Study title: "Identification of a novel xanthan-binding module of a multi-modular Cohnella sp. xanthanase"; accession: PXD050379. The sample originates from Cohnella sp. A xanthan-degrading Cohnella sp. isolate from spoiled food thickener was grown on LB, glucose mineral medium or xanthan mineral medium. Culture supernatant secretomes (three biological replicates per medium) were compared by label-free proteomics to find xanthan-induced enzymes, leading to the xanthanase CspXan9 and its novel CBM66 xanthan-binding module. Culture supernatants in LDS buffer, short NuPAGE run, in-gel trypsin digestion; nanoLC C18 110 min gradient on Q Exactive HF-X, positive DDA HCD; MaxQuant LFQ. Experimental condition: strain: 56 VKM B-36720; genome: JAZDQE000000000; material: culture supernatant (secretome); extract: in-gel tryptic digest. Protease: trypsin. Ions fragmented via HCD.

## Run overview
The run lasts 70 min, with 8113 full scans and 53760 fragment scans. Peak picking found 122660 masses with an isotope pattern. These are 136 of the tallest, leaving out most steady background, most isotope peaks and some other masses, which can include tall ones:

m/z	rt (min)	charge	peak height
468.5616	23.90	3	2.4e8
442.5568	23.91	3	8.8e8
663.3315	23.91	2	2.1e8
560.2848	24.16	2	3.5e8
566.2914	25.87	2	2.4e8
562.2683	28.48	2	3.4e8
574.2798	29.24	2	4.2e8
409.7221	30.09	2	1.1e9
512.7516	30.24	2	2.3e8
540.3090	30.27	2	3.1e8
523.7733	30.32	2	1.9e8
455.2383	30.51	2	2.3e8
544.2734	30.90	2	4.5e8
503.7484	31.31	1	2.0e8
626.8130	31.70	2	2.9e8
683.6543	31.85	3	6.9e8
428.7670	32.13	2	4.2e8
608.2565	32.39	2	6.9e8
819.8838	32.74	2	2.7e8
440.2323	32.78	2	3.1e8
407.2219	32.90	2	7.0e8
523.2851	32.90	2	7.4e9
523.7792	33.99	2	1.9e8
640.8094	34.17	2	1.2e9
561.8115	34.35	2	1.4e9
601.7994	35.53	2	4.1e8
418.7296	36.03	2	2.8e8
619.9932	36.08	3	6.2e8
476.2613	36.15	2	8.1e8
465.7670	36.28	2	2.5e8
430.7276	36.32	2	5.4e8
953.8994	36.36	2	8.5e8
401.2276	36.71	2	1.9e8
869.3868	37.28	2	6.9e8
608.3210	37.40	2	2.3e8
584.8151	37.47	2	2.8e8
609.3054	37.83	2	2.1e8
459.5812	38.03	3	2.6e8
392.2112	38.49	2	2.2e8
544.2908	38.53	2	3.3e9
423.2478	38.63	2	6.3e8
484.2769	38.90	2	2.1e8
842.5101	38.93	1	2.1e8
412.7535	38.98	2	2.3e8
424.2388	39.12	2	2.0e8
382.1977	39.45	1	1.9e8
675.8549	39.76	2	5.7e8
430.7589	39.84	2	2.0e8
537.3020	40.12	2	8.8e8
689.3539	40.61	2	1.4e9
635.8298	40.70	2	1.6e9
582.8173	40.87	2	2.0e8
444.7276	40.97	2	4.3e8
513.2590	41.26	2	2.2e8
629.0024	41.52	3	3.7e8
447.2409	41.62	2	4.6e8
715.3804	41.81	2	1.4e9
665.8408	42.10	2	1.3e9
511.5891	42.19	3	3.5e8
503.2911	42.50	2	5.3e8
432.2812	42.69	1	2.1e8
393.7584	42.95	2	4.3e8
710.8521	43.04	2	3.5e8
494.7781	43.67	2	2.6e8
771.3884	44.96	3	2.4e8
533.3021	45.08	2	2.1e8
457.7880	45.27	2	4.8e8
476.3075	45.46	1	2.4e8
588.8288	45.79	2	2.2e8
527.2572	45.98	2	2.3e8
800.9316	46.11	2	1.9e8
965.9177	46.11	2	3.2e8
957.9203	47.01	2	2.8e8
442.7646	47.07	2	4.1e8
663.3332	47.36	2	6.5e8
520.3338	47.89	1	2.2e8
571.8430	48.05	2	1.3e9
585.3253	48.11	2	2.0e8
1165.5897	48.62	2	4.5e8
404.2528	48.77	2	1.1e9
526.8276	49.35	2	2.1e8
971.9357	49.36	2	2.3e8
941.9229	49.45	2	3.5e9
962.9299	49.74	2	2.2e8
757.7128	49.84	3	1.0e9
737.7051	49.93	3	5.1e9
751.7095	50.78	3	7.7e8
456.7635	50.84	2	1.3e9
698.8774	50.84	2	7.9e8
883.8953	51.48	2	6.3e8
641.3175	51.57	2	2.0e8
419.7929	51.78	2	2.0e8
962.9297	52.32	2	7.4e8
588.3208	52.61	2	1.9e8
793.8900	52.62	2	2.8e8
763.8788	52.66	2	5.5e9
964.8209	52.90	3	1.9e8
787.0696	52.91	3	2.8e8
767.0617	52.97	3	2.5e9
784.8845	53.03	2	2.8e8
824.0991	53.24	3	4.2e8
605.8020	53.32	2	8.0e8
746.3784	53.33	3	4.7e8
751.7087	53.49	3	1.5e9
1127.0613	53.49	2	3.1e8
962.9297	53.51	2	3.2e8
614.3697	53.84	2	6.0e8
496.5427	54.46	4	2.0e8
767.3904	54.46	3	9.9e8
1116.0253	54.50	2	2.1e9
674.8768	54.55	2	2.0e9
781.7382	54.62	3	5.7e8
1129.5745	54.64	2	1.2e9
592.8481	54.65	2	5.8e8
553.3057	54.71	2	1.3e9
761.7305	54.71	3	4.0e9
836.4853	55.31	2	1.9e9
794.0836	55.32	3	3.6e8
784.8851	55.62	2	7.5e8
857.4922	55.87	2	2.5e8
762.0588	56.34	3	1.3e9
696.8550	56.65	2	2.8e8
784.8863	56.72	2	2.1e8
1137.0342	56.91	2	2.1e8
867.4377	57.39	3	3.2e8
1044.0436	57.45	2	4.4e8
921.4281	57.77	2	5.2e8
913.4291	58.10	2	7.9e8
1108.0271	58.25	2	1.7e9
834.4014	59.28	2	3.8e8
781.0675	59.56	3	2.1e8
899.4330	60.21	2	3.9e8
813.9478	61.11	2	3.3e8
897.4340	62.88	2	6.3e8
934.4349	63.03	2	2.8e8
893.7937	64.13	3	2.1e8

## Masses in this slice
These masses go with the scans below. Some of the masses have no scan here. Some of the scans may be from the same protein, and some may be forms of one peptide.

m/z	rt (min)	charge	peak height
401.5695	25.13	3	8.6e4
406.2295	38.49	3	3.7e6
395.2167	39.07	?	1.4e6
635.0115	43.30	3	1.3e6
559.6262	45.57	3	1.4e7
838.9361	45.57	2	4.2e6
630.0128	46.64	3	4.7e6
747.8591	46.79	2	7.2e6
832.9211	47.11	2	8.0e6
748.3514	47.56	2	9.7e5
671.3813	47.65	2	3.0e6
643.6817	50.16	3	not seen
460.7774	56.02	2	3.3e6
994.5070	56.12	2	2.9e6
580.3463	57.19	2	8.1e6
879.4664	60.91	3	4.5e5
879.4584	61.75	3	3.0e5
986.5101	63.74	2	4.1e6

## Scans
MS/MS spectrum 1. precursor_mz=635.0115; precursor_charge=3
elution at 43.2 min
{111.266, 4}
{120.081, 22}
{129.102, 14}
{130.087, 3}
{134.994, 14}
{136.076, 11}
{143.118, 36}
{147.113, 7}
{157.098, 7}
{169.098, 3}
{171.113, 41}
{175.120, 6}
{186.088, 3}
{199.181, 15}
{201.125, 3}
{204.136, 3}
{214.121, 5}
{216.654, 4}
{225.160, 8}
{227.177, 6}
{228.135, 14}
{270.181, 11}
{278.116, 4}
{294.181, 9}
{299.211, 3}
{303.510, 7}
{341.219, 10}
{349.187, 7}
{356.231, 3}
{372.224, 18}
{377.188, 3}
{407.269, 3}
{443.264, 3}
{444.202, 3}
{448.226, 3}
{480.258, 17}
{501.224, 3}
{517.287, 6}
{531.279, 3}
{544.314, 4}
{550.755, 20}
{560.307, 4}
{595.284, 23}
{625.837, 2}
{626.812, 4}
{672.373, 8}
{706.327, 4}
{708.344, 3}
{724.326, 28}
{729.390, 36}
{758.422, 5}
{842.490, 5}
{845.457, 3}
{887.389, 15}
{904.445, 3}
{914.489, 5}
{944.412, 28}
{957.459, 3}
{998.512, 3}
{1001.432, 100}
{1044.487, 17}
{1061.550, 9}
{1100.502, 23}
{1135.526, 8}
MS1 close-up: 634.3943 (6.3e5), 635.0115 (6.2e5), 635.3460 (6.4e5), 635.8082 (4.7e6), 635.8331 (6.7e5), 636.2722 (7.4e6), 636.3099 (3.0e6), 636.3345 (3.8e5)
Candidates: {"ANM(+15.99)TKPVVGFIGGATAPAGK": "99%"}
Protein: Succinate--CoA ligase [ADP-forming] subunit alpha (sucD, A0ABT6THC8, Cohnella hashimotonis)
Annotation:
y1 147.113
y2 204.136
y4 372.224
y5 443.264
y6 544.314
y8 672.373
y9 729.390
y10 842.490
b2 186.088
b9 914.489
b10 1061.550
b10 2+ 531.279
y1-H2O 129.102
y1-NH3 130.087
immonium F 120.081

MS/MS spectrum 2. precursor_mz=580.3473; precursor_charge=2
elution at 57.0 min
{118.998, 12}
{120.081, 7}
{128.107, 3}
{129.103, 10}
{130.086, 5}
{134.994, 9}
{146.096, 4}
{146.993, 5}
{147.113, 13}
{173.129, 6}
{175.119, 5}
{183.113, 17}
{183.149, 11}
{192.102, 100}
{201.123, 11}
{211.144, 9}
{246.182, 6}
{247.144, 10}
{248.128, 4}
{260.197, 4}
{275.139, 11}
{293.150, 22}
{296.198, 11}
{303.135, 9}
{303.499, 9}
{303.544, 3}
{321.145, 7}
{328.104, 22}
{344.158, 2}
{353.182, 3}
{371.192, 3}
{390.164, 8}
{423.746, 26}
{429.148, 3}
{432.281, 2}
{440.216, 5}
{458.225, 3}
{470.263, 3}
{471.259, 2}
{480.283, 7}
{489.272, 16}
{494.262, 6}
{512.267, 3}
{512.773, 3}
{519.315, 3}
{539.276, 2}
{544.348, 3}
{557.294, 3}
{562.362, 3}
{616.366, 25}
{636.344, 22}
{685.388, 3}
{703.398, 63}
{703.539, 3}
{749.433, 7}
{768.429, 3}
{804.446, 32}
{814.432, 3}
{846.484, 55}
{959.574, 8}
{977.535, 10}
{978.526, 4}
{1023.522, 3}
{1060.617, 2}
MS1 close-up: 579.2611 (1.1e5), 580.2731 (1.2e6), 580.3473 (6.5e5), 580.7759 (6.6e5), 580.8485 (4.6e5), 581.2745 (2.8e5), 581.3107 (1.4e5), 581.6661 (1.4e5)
Candidates: {"VTLPIFNTVR": "98%"}
Protein: Succinate--CoA ligase [ADP-forming] subunit alpha (sucD, A0ABT6THC8, Cohnella hashimotonis)
Annotation:
y1 175.119
y4 489.272
y5 636.344
y6 749.433
y7 846.484
y7 2+ 423.746
y8 959.574
y8 2+ 480.283
y9 1060.617
b2 201.123
y4-H2O 471.259
b2-H2O 183.113
b3-H2O 296.198
b7-NH3 768.429
a2 173.129
immonium F 120.081

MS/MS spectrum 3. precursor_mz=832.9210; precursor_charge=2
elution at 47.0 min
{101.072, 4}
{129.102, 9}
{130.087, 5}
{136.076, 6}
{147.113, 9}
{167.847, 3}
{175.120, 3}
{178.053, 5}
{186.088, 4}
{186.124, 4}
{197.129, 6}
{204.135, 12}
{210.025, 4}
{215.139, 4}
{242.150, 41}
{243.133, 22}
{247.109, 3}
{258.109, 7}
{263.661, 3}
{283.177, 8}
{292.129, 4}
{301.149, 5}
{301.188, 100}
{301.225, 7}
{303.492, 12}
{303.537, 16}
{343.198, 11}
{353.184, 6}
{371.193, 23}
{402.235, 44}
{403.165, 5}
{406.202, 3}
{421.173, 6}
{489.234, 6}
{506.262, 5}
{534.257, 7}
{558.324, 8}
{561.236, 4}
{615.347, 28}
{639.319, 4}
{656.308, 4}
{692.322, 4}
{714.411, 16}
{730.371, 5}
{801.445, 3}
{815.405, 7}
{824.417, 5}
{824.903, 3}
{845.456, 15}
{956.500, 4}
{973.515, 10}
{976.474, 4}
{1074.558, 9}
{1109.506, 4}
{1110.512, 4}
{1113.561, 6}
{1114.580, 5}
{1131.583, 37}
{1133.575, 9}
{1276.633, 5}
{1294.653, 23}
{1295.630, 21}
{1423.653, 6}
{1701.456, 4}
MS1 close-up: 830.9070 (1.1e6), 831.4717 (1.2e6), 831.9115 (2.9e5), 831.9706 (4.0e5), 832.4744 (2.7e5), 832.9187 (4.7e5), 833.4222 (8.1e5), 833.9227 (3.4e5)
Candidates: {"GALEYGTQMVGGVTPGK": "99%"}
Protein: Succinate--CoA ligase [ADP-forming] subunit alpha (sucD, A0ABT6THC8, Cohnella hashimotonis)
Annotation:
y1 147.113
y2 204.135
y3 301.188
y4 402.235
y6 558.324
y7 615.347
y8 714.411
y9 845.456
y10 973.515
y11 1074.558
y12 1131.583
y13 1294.653
b3 242.150
b4 371.193
b5 534.257
b7 692.322
y1-H2O 129.102
y1-NH3 130.087
y2-H2O 186.124
y3-H2O 283.177
y13-H2O 1276.633
y13-NH3 2+ 639.319
b4-H2O 353.184
a2 101.072
a4 343.198
a5 506.262
int LE-CO 215.139
int LE 243.133
immonium Y 136.076

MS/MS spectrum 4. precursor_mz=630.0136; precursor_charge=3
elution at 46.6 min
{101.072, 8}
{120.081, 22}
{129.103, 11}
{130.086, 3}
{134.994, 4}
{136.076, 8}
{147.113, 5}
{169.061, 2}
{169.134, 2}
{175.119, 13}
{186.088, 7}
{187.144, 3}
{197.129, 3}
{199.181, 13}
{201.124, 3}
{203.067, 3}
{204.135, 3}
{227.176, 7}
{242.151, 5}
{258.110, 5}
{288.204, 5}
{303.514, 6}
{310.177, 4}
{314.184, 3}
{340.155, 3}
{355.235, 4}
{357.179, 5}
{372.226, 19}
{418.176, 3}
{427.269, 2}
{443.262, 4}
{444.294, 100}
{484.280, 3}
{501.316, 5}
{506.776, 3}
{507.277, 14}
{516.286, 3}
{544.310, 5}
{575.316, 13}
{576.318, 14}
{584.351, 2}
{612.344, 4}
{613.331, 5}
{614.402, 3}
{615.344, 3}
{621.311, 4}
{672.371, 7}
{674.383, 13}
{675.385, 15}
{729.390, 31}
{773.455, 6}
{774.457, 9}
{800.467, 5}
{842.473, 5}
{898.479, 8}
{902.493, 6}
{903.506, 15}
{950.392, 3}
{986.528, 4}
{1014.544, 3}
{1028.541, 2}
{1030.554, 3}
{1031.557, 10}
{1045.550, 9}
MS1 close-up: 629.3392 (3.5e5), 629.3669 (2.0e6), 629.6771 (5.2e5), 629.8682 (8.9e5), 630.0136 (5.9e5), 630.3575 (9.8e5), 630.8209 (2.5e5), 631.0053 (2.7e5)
Candidates: {"ANMTKPVVGFIGGATAPAGK as its M+1 isotope": "99%"}
Protein: Succinate--CoA ligase [ADP-forming] subunit alpha (sucD, A0ABT6THC8, Cohnella hashimotonis)
Annotation:
y1 147.113
y2 204.135
y4 372.226
y5 443.262
y6 544.310
y7 615.344
y8 672.371
y9 729.390
y10 842.473
b2 186.088
b4 418.176
b9 898.479
b10 1045.550
y1-H2O 129.103
y1-NH3 130.086
b2-NH3 169.061
immonium F 120.081

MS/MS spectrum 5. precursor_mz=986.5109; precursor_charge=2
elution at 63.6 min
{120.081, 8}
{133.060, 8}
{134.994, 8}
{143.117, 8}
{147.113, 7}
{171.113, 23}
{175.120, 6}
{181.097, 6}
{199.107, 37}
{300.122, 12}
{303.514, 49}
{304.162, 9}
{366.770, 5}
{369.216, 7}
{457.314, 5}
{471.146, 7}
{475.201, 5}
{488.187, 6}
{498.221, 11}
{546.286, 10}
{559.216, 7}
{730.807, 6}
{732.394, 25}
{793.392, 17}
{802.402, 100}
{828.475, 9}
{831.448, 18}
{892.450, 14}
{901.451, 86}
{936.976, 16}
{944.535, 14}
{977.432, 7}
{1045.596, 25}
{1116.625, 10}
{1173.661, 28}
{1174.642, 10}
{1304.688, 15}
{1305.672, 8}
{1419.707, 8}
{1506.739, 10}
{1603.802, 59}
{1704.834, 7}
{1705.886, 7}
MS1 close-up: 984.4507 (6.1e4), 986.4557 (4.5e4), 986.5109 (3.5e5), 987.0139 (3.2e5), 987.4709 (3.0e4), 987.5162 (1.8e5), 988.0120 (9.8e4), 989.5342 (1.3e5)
Candidates: {"VAPTPSDM(+15.99)GATLVAVLEER": "99%"}
Protein: Succinate--CoA ligase [ADP-forming] subunit alpha (sucD, A0ABT6THC8, Cohnella hashimotonis)
Annotation:
y1 175.120
y2 304.162
y4 546.286
y12 1304.688
y13 1419.707
y14 1506.739
y15 1603.802
y15 2+ 802.402
y16 1704.834
y17 2+ 901.451
y18 2+ 936.976
b2 171.113
b4 369.216
y15-H2O 2+ 793.392
y17-H2O 2+ 892.450
a2 143.117
int PT-H2O 181.097
int PT 199.107
int PTPSD 498.221

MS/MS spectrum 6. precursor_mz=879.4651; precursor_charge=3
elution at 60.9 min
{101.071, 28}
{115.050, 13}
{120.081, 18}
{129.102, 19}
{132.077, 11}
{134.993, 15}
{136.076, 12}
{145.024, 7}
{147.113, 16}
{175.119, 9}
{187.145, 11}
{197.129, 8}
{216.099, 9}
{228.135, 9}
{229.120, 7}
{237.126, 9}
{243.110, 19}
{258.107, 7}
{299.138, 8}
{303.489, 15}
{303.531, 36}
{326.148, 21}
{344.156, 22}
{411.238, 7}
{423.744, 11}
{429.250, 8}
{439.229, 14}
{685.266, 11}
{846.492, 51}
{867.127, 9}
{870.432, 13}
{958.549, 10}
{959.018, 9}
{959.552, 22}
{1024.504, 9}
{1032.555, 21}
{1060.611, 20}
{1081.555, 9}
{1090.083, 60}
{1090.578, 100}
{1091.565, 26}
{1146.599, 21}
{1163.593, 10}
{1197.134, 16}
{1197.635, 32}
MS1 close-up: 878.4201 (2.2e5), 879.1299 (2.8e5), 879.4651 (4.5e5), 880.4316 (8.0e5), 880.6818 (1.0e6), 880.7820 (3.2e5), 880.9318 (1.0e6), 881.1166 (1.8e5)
Candidates: {"GGQTIDFDLENGTKVTLPIFNTVR as its M+1 isotope": "90%"}
Protein: a variant or close relative of Succinate--CoA ligase [ADP-forming] subunit alpha (sucD, A0ABT6THC8, Cohnella hashimotonis)
Annotation:
y1 175.119
y7 846.492
y7 2+ 423.744
y8 959.552
y9 1060.611
y17 2+ 959.018
y18 2+ 1032.555
y19 2+ 1090.083
y20 2+ 1146.599
y21 2+ 1197.134
b2 115.050
b3 243.110
b4 344.156
y19-NH3 2+ 1081.555
b4-H2O 326.148
b5-H2O 439.229
int NT 216.099
int ID 229.120
immonium Q 101.071
immonium F 120.081
y19 2+ isotope 1090.578
y21 2+ isotope 1197.635

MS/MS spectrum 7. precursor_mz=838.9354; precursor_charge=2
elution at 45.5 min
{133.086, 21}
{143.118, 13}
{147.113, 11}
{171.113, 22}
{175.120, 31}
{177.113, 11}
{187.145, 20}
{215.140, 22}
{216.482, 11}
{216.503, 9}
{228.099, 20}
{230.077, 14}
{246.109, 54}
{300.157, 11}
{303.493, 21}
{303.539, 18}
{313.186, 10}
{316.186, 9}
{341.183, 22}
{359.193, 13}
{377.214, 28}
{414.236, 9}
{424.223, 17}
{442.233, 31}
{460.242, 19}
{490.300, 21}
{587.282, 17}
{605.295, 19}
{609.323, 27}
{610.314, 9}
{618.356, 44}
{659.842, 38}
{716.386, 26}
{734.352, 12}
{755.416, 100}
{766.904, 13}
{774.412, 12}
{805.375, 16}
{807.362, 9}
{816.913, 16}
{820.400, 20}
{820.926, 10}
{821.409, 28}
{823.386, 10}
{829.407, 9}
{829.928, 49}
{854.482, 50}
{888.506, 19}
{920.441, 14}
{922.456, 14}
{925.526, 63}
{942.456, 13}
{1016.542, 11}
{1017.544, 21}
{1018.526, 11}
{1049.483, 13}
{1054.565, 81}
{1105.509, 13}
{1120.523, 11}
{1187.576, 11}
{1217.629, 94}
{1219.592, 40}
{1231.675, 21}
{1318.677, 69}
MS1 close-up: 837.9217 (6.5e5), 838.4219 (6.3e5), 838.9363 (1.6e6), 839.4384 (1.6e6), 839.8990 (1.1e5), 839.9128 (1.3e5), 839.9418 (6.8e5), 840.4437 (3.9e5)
Candidates: {"SGTLTYEAVHQLTTR": "99%"}
Protein: Succinate--CoA ligase [ADP-forming] subunit alpha (sucD, A0ABT6THC8, Cohnella hashimotonis)
Annotation:
y1 175.120
y3 377.214
y4 490.300
y5 618.356
y6 755.416
y7 854.482
y8 925.526
y9 1054.565
y10 1217.629
y10 2+ 609.323
y11 1318.677
y11 2+ 659.842
y12 2+ 716.386
y13 2+ 766.904
b3 246.109
b4 359.193
b5 460.242
b8 823.386
b9 922.456
b11 1187.576
b3-H2O 228.099
b4-H2O 341.183
b5-H2O 442.233
b6-H2O 605.295
b8-H2O 805.375
prec-H2O 2+ 829.928
int AV-CO 143.118
int AV 171.113
int TL-CO 187.145
int TL 215.140
int EAV 300.157
int TLT 316.186

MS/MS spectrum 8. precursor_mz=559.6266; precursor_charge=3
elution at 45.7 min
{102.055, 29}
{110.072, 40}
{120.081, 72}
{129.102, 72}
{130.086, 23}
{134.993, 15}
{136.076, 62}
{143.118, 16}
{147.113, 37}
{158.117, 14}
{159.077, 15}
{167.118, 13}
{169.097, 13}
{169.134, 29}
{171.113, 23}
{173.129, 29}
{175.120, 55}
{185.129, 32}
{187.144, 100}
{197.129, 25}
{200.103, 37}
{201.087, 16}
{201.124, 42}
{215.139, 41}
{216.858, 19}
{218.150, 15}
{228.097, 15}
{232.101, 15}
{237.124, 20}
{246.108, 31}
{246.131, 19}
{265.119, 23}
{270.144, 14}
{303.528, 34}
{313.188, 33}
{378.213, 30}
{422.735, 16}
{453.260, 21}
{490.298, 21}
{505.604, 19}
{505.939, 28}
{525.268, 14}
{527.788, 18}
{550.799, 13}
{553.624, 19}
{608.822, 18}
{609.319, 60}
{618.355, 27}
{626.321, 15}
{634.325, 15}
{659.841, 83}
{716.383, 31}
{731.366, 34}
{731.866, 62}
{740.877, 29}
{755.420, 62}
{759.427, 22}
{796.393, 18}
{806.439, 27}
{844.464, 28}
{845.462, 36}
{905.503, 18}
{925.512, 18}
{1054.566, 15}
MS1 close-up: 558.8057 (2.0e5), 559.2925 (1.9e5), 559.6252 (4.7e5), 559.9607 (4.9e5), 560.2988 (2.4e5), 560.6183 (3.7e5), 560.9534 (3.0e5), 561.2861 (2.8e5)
The same neutral mass as scan 7, in a different charge state and at about the same time. The peaks in common include that scan's y4, y5, y6, y8, y9, y10 2+, y11 2+ and y12 2+.
Candidates: {"SGTLTYEAVHQLTTR": "99%"}
Protein: Succinate--CoA ligase [ADP-forming] subunit alpha (sucD, A0ABT6THC8, Cohnella hashimotonis)
Annotation:
y1 175.120
y4 490.298
y5 618.355
y6 755.420
y6 2+ 378.213
y8 925.512
y9 1054.566
y9 2+ 527.788
y10 2+ 609.319
y11 2+ 659.841
y12 2+ 716.383
b3 246.108
b3-H2O 228.097
prec-H2O 3+ 553.624
immonium E 102.055
immonium H 110.072
immonium Y 136.076

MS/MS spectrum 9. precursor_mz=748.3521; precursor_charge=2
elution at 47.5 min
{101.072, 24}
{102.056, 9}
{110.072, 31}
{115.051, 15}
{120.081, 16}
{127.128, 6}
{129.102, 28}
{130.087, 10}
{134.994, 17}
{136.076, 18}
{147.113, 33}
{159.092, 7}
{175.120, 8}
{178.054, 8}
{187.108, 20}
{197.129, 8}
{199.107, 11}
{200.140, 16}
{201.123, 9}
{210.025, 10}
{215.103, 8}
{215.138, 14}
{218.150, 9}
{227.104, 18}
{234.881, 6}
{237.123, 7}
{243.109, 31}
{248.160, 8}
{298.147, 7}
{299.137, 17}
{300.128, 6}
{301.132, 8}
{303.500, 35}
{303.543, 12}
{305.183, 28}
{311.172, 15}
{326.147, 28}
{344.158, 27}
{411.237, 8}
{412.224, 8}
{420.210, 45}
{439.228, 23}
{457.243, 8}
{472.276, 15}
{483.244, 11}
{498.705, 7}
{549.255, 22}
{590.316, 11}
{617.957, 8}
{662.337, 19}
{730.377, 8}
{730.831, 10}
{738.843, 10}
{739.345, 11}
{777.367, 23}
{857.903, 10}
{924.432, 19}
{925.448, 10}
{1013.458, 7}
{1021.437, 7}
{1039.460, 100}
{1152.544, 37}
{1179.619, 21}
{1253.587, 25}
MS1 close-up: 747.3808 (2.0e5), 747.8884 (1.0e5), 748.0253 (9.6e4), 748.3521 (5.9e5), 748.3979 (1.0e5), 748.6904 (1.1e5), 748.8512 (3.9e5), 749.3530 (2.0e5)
Candidates: {"GGQTIDFDLEN(+0.98)GTK": "99%"}
Protein: a variant or close relative of Succinate--CoA ligase [ADP-forming] subunit alpha (sucD, A0ABT6THC8, Cohnella hashimotonis)
Annotation:
y1 147.113
y2 248.160
y3 305.183
y4 420.210
y5 549.255
y6 662.337
y7 777.367
y8 924.432
y9 1039.460
y10 1152.544
y11 1253.587
b2 115.051
b3 243.109
b4 344.158
b5 457.243
y1-H2O 129.102
y1-NH3 130.087
y9-H2O 1021.437
b4-H2O 326.147
b5-H2O 439.228
prec-H2O 2+ 739.345
int TI-H2O 197.129
int TI 215.138
immonium Q 101.072
immonium E 102.056
immonium F 120.081

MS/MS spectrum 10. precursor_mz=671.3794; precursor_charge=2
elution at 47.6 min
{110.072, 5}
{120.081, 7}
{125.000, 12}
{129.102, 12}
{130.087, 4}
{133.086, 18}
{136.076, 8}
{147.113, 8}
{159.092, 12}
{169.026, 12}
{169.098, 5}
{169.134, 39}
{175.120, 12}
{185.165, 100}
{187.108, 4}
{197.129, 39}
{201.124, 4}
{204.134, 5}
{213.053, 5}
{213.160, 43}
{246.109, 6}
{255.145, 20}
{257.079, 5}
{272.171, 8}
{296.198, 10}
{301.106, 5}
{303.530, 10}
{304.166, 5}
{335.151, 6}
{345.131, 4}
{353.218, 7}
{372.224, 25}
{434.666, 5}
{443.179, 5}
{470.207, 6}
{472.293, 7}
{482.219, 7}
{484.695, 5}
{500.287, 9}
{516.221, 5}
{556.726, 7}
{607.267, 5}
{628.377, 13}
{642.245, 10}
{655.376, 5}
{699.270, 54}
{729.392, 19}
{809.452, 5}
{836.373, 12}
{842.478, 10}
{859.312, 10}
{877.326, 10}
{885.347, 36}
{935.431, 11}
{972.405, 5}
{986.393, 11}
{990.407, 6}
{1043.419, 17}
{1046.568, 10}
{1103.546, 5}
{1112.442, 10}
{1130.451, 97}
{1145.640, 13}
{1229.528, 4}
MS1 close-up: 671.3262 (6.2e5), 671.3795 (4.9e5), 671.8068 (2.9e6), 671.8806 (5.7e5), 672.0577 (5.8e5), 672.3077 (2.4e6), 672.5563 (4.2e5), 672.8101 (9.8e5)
Against scan 1, this peptide measures about 561.27 Da lighter. Recurring here: scan 1's y1, y2, y4, y9 and y10. Shifted by that mass: scan 1's b9 to 353.218 (b4 here), b10 to 500.287 (b5 here).
Candidates: {"PVVGFIGGATAPAGK": "99%"}
Protein: Succinate--CoA ligase [ADP-forming] subunit alpha (sucD, A0ABT6THC8, Cohnella hashimotonis)
Annotation:
y1 147.113
y2 204.134
y4 372.224
y9 729.392
y10 842.478
y12 1046.568
y13 1145.640
b2 197.129
b3 296.198
b4 353.218
b5 500.287
y1-H2O 129.102
y1-NH3 130.087
y2-NH3 187.108
a2 169.134
a5 472.293
int VGF 304.166
immonium F 120.081

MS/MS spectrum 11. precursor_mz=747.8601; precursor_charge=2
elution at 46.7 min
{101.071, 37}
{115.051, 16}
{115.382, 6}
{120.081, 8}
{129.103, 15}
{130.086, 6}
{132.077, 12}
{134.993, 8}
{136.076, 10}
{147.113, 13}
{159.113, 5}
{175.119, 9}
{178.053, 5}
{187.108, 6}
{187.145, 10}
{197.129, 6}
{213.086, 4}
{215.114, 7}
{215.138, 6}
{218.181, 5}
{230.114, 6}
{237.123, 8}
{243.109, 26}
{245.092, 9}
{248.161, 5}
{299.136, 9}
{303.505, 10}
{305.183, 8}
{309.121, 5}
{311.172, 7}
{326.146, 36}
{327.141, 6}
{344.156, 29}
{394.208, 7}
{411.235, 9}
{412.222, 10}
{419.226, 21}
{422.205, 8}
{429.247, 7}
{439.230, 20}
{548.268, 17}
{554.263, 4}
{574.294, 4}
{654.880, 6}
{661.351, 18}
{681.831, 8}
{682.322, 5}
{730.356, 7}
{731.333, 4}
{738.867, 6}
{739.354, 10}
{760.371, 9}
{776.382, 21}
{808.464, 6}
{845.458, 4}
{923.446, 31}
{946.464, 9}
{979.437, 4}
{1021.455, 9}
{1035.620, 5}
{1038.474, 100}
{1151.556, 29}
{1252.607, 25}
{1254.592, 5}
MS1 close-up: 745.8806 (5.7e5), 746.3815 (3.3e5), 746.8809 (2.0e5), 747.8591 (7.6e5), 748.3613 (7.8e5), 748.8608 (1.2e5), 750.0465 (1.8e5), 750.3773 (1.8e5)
Relative to scan 9, this peptide measures about 0.98 Da lighter. Recurring here: scan 9's b2, b3, b4, y1, y2 and y3. Moved by the same mass: that scan's y4 to 419.226, y5 to 548.268, y6 to 661.351, y7 to 776.382, y8 to 923.446.
Candidates: {"GGQTIDFDLENGTK": "99%"}
Protein: a variant or close relative of Succinate--CoA ligase [ADP-forming] subunit alpha (sucD, A0ABT6THC8, Cohnella hashimotonis)
Annotation:
y1 147.113
y2 248.161
y3 305.183
y4 419.226
y5 548.268
y6 661.351
y7 776.382
y8 923.446
y9 1038.474
y10 1151.556
y11 1252.607
b2 115.051
b3 243.109
b4 344.156
y1-H2O 129.103
y1-NH3 130.086
y9-NH3 1021.455
y12-H2O 2+ 681.831
y12-NH3 2+ 682.322
b4-H2O 326.146
b5-H2O 439.230
b6-H2O 554.263
a3 215.114
int TI-CO 187.145
int TI-H2O 197.129
int TI 215.138
int QT 230.114
immonium Q 101.071
immonium F 120.081

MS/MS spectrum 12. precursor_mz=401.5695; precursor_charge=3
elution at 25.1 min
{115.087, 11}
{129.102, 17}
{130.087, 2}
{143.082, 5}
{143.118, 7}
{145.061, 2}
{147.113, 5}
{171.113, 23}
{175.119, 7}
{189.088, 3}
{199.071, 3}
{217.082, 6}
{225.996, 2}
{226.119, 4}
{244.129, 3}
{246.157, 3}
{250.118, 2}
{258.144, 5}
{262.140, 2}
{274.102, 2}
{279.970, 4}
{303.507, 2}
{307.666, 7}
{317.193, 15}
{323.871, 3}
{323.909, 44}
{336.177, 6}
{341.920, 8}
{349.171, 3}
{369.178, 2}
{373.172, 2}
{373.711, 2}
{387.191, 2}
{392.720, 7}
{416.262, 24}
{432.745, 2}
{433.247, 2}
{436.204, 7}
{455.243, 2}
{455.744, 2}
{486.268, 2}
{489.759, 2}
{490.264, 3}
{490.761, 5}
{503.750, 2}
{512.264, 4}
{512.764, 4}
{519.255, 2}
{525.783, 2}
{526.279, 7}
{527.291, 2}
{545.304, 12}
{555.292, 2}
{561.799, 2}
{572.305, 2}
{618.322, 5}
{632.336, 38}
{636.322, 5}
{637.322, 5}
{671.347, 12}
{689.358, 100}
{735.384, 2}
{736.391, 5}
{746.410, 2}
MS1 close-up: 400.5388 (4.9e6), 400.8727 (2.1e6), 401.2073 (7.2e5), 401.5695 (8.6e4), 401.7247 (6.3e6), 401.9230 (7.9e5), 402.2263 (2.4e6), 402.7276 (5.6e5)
Candidates: {"LFLNGEIVAAR": "55%"}
Protein: beta-fructofuranosidase (KB449_01045, A0ABT6T9L9, Cohnella hashimotonis), if the peptide is right
Annotation:
y1 175.119
y2 246.157
y3 317.193
y4 416.262
b5 545.304

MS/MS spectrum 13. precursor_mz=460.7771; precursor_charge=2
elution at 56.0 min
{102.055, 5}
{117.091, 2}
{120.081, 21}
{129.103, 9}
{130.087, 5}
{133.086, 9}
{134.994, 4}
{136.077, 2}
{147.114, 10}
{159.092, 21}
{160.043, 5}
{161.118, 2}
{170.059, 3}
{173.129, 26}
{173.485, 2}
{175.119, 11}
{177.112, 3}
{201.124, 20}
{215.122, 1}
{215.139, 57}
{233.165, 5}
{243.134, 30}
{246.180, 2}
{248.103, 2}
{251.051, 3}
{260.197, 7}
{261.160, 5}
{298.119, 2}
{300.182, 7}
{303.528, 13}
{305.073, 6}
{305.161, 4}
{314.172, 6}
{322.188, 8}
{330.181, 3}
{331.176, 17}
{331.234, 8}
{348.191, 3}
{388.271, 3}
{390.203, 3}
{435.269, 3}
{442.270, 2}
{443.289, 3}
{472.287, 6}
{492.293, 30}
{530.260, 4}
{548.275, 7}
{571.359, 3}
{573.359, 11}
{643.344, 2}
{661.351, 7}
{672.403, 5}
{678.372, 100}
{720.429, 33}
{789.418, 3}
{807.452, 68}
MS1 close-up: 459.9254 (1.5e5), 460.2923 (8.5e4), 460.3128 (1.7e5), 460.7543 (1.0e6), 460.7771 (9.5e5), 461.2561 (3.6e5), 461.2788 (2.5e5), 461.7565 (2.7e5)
Candidates: {"ISFAEILK": "99%"}
Protein: S-layer family protein (DFP98_11051, A0A3D9JS13, Cohnella phaseoli)
Annotation:
y1 147.114
y2 260.197
y5 573.359
y6 720.429
y7 807.452
b2 201.124
b3 348.191
b5 548.275
b6 661.351
y1-H2O 129.103
y1-NH3 130.087
b3-H2O 330.181
b5-H2O 530.260
b6-H2O 643.344
a2 173.129
int AEI 314.172
immonium E 102.055
immonium F 120.081

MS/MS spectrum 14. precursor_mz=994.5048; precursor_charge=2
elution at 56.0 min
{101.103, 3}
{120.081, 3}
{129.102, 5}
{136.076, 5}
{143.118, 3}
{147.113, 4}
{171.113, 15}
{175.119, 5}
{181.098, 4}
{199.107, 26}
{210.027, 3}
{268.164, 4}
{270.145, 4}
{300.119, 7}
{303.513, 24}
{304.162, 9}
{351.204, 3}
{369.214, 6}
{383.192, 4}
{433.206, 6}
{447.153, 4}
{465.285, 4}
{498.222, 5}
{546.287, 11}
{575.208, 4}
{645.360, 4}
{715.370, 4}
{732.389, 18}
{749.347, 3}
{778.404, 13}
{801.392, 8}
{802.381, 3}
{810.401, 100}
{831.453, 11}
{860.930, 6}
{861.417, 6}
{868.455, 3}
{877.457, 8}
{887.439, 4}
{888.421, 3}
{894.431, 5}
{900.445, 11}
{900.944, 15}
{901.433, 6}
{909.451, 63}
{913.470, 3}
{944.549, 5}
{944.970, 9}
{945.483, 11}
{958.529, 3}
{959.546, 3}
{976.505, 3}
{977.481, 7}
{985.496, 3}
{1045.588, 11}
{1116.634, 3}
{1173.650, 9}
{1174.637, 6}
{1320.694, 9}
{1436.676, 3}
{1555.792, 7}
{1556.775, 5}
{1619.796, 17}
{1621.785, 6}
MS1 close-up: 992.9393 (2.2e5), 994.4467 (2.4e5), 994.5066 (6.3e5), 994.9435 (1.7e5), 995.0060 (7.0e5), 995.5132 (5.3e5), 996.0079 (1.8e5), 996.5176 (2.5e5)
Compared with scan 5, the neutral mass is about 15.99 Da heavier. Recurring here: that scan's b2, b4, y1, y2 and y4. Shifted by that mass, divided by the ion's charge: scan 5's y12 to 1320.694, y15 to 1619.796, y15 2+ to 810.401, y17 2+ to 909.451, y18 2+ to 944.970.
Candidates: {"VAPTPSDM(+31.99)GATLVAVLEER": "85%"}
Protein: Succinate--CoA ligase [ADP-forming] subunit alpha (sucD, A0ABT6THC8, Cohnella hashimotonis)
Annotation:
y1 175.119
y2 304.162
y3 433.206
y4 546.287
y5 645.360
y12 1320.694
y15 1619.796
y15 2+ 810.401
y16 2+ 860.930
y17 2+ 909.451
y18 2+ 944.970
b2 171.113
b3 268.164
b4 369.214
b16 1555.792
y15-H2O 2+ 801.392
y17-H2O 2+ 900.445
y17-NH3 2+ 900.944
b4-H2O 351.204
a2 143.118
prec-H2O 2+ 985.496
int PT-H2O 181.098
int PT 199.107
int APT 270.145
int PSD 300.119
int PTPS 383.192
int PTPSD 498.222

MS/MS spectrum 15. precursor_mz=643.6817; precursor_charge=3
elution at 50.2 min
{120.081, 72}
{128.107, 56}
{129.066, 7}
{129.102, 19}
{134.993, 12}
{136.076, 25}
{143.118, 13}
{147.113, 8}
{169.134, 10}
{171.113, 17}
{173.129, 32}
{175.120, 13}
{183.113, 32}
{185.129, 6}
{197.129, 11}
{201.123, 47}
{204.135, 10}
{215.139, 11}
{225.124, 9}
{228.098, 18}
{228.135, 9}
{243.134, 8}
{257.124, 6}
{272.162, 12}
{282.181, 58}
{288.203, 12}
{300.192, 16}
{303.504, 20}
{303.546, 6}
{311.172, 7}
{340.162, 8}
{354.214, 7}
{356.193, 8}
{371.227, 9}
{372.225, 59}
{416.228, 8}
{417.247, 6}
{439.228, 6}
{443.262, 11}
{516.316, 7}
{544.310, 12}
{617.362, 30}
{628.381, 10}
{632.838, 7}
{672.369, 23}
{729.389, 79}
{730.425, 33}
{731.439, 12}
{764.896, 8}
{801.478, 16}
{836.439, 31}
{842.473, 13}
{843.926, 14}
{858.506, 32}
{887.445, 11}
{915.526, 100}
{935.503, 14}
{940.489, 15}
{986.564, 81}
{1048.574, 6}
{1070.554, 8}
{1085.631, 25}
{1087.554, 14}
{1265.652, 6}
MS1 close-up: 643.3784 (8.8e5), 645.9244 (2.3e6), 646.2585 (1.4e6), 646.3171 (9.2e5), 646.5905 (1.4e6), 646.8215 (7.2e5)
Relative to scan 1, this peptide measures about 26.01 Da heavier. Recurring here: that scan's y1, y2, y4, y5, y6, y8, y9 and y10. Moved by the same mass: that scan's b9 to 940.489, b10 to 1087.554.
Candidates: {"(+42.01)-ANMTKPVVGFIGGATAPAGK": "85%"}
Protein: Succinate--CoA ligase [ADP-forming] subunit alpha (sucD, A0ABT6THC8, Cohnella hashimotonis)
Annotation:
y1 147.113
y2 204.135
y4 372.225
y5 443.262
y6 544.310
y8 672.369
y9 729.389
y10 842.473
b2 228.098
b9 940.489
b10 1087.554
y1-H2O 129.102
y4-H2O 354.214
y9-H2O 2+ 356.193
int IGG 228.135
int VGFI 417.247
immonium F 120.081

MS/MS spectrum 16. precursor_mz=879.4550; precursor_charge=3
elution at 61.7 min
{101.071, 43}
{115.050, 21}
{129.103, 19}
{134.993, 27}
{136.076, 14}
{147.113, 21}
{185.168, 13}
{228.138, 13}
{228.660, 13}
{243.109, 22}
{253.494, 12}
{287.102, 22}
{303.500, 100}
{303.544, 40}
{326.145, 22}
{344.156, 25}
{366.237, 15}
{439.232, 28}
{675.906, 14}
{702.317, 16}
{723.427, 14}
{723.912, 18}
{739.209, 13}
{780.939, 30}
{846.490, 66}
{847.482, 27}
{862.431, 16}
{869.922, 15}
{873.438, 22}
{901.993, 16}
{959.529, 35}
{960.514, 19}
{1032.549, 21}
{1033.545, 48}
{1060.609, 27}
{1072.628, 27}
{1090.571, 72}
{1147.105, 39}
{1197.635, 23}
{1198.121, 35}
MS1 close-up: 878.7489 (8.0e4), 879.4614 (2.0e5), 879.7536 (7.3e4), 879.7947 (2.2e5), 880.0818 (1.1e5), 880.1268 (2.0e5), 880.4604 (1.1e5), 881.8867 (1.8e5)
Compared with scan 9, the neutral mass is about 1140.65 Da heavier. Recurring here: that scan's b2, b3 and b4.
Candidates: {"GGQTIDFDLEN(+0.98)GTKVTLPIFNTVR": "85%"}
Protein: a variant or close relative of Succinate--CoA ligase [ADP-forming] subunit alpha (sucD, A0ABT6THC8, Cohnella hashimotonis)
Annotation:
y7 846.490
y9 1060.609
y13 2+ 723.427
y14 2+ 780.939
y16 2+ 901.993
y17 2+ 959.529
y19 2+ 1090.571
y20 2+ 1147.105
y21 2+ 1197.635
b2 115.050
b3 243.109
b4 344.156
b4-H2O 326.145
b5-H2O 439.232
b7-NH3 702.317
prec-H2O 3+ 873.438
immonium Q 101.071

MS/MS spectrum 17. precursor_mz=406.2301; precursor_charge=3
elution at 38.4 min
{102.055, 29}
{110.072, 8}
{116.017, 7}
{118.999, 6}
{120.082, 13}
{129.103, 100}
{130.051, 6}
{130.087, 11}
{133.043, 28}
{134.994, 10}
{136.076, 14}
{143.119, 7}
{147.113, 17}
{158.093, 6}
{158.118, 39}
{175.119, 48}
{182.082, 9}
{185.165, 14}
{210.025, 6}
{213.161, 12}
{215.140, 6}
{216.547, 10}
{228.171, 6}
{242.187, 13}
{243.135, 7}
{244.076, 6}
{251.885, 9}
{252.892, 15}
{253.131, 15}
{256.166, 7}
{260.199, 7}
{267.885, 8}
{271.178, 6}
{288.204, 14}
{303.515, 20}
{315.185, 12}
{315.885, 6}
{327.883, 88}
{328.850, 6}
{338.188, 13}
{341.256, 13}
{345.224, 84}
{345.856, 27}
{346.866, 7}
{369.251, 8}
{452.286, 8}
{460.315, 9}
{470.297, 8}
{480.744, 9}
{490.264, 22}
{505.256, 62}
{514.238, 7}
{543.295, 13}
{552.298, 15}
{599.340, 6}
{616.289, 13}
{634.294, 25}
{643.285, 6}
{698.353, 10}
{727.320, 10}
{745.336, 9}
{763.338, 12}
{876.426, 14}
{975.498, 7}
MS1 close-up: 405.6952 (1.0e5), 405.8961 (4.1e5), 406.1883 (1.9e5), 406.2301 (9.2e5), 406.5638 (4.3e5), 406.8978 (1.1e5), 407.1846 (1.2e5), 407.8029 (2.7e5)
Candidates: {"IKVLEEC(+57.02)GIR": "99%"}
Protein: Succinate--CoA ligase [ADP-forming] subunit alpha (sucD, A0ABT6THC8, Cohnella hashimotonis)
Annotation:
y1 175.119
y2 288.204
y3 345.224
y4 505.256
y4 2+ 253.131
y5 634.294
y6 763.338
y7 876.426
y8 975.498
y9 2+ 552.298
b2 242.187
b3 341.256
y1-NH3 158.093
y2-NH3 271.178
y5-H2O 616.289
y6-H2O 745.336
y9-H2O 2+ 543.295
int KVLE 470.297
immonium E 102.055
immonium C(cam) 133.043

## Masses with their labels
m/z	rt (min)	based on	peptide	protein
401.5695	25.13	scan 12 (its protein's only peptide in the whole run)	LFLNGEIVAAR (uncertain)	beta-fructofuranosidase (A0ABT6T9L9), if the peptide is right (rests on one peptide)
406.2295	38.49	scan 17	IKVLEEC(+57.02)GIR	sucD
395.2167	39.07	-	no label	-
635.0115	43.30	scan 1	ANM(+15.99)TKPVVGFIGGATAPAGK	sucD
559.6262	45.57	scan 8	SGTLTYEAVHQLTTR	sucD
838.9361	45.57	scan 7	SGTLTYEAVHQLTTR	sucD
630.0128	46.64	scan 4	ANMTKPVVGFIGGATAPAGK as its M+1 isotope	sucD
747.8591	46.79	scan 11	GGQTIDFDLENGTK	a variant or close relative of sucD
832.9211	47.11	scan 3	GALEYGTQMVGGVTPGK	sucD
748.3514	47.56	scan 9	GGQTIDFDLEN(+0.98)GTK	a variant or close relative of sucD
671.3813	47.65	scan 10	PVVGFIGGATAPAGK	sucD
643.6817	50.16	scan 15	(+42.01)-ANMTKPVVGFIGGATAPAGK	sucD
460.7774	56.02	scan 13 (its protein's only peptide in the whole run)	ISFAEILK	S-layer family protein (A0A3D9JS13) (rests on one peptide)
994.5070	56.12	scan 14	VAPTPSDM(+31.99)GATLVAVLEER	sucD
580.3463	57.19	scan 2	VTLPIFNTVR	sucD
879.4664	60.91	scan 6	GGQTIDFDLENGTKVTLPIFNTVR as its M+1 isotope	a variant or close relative of sucD
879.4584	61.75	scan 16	GGQTIDFDLEN(+0.98)GTKVTLPIFNTVR	a variant or close relative of sucD
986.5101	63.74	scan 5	VAPTPSDM(+15.99)GATLVAVLEER	sucD

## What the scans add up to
- Scans 1, 2, 3, 4, 5, 6, 7, 8, 9, 10, 11, 14, 15, 16 and 17: 9 peptides of Succinate--CoA ligase [ADP-forming] subunit alpha (sucD, A0ABT6THC8, Cohnella hashimotonis) or of its close relatives.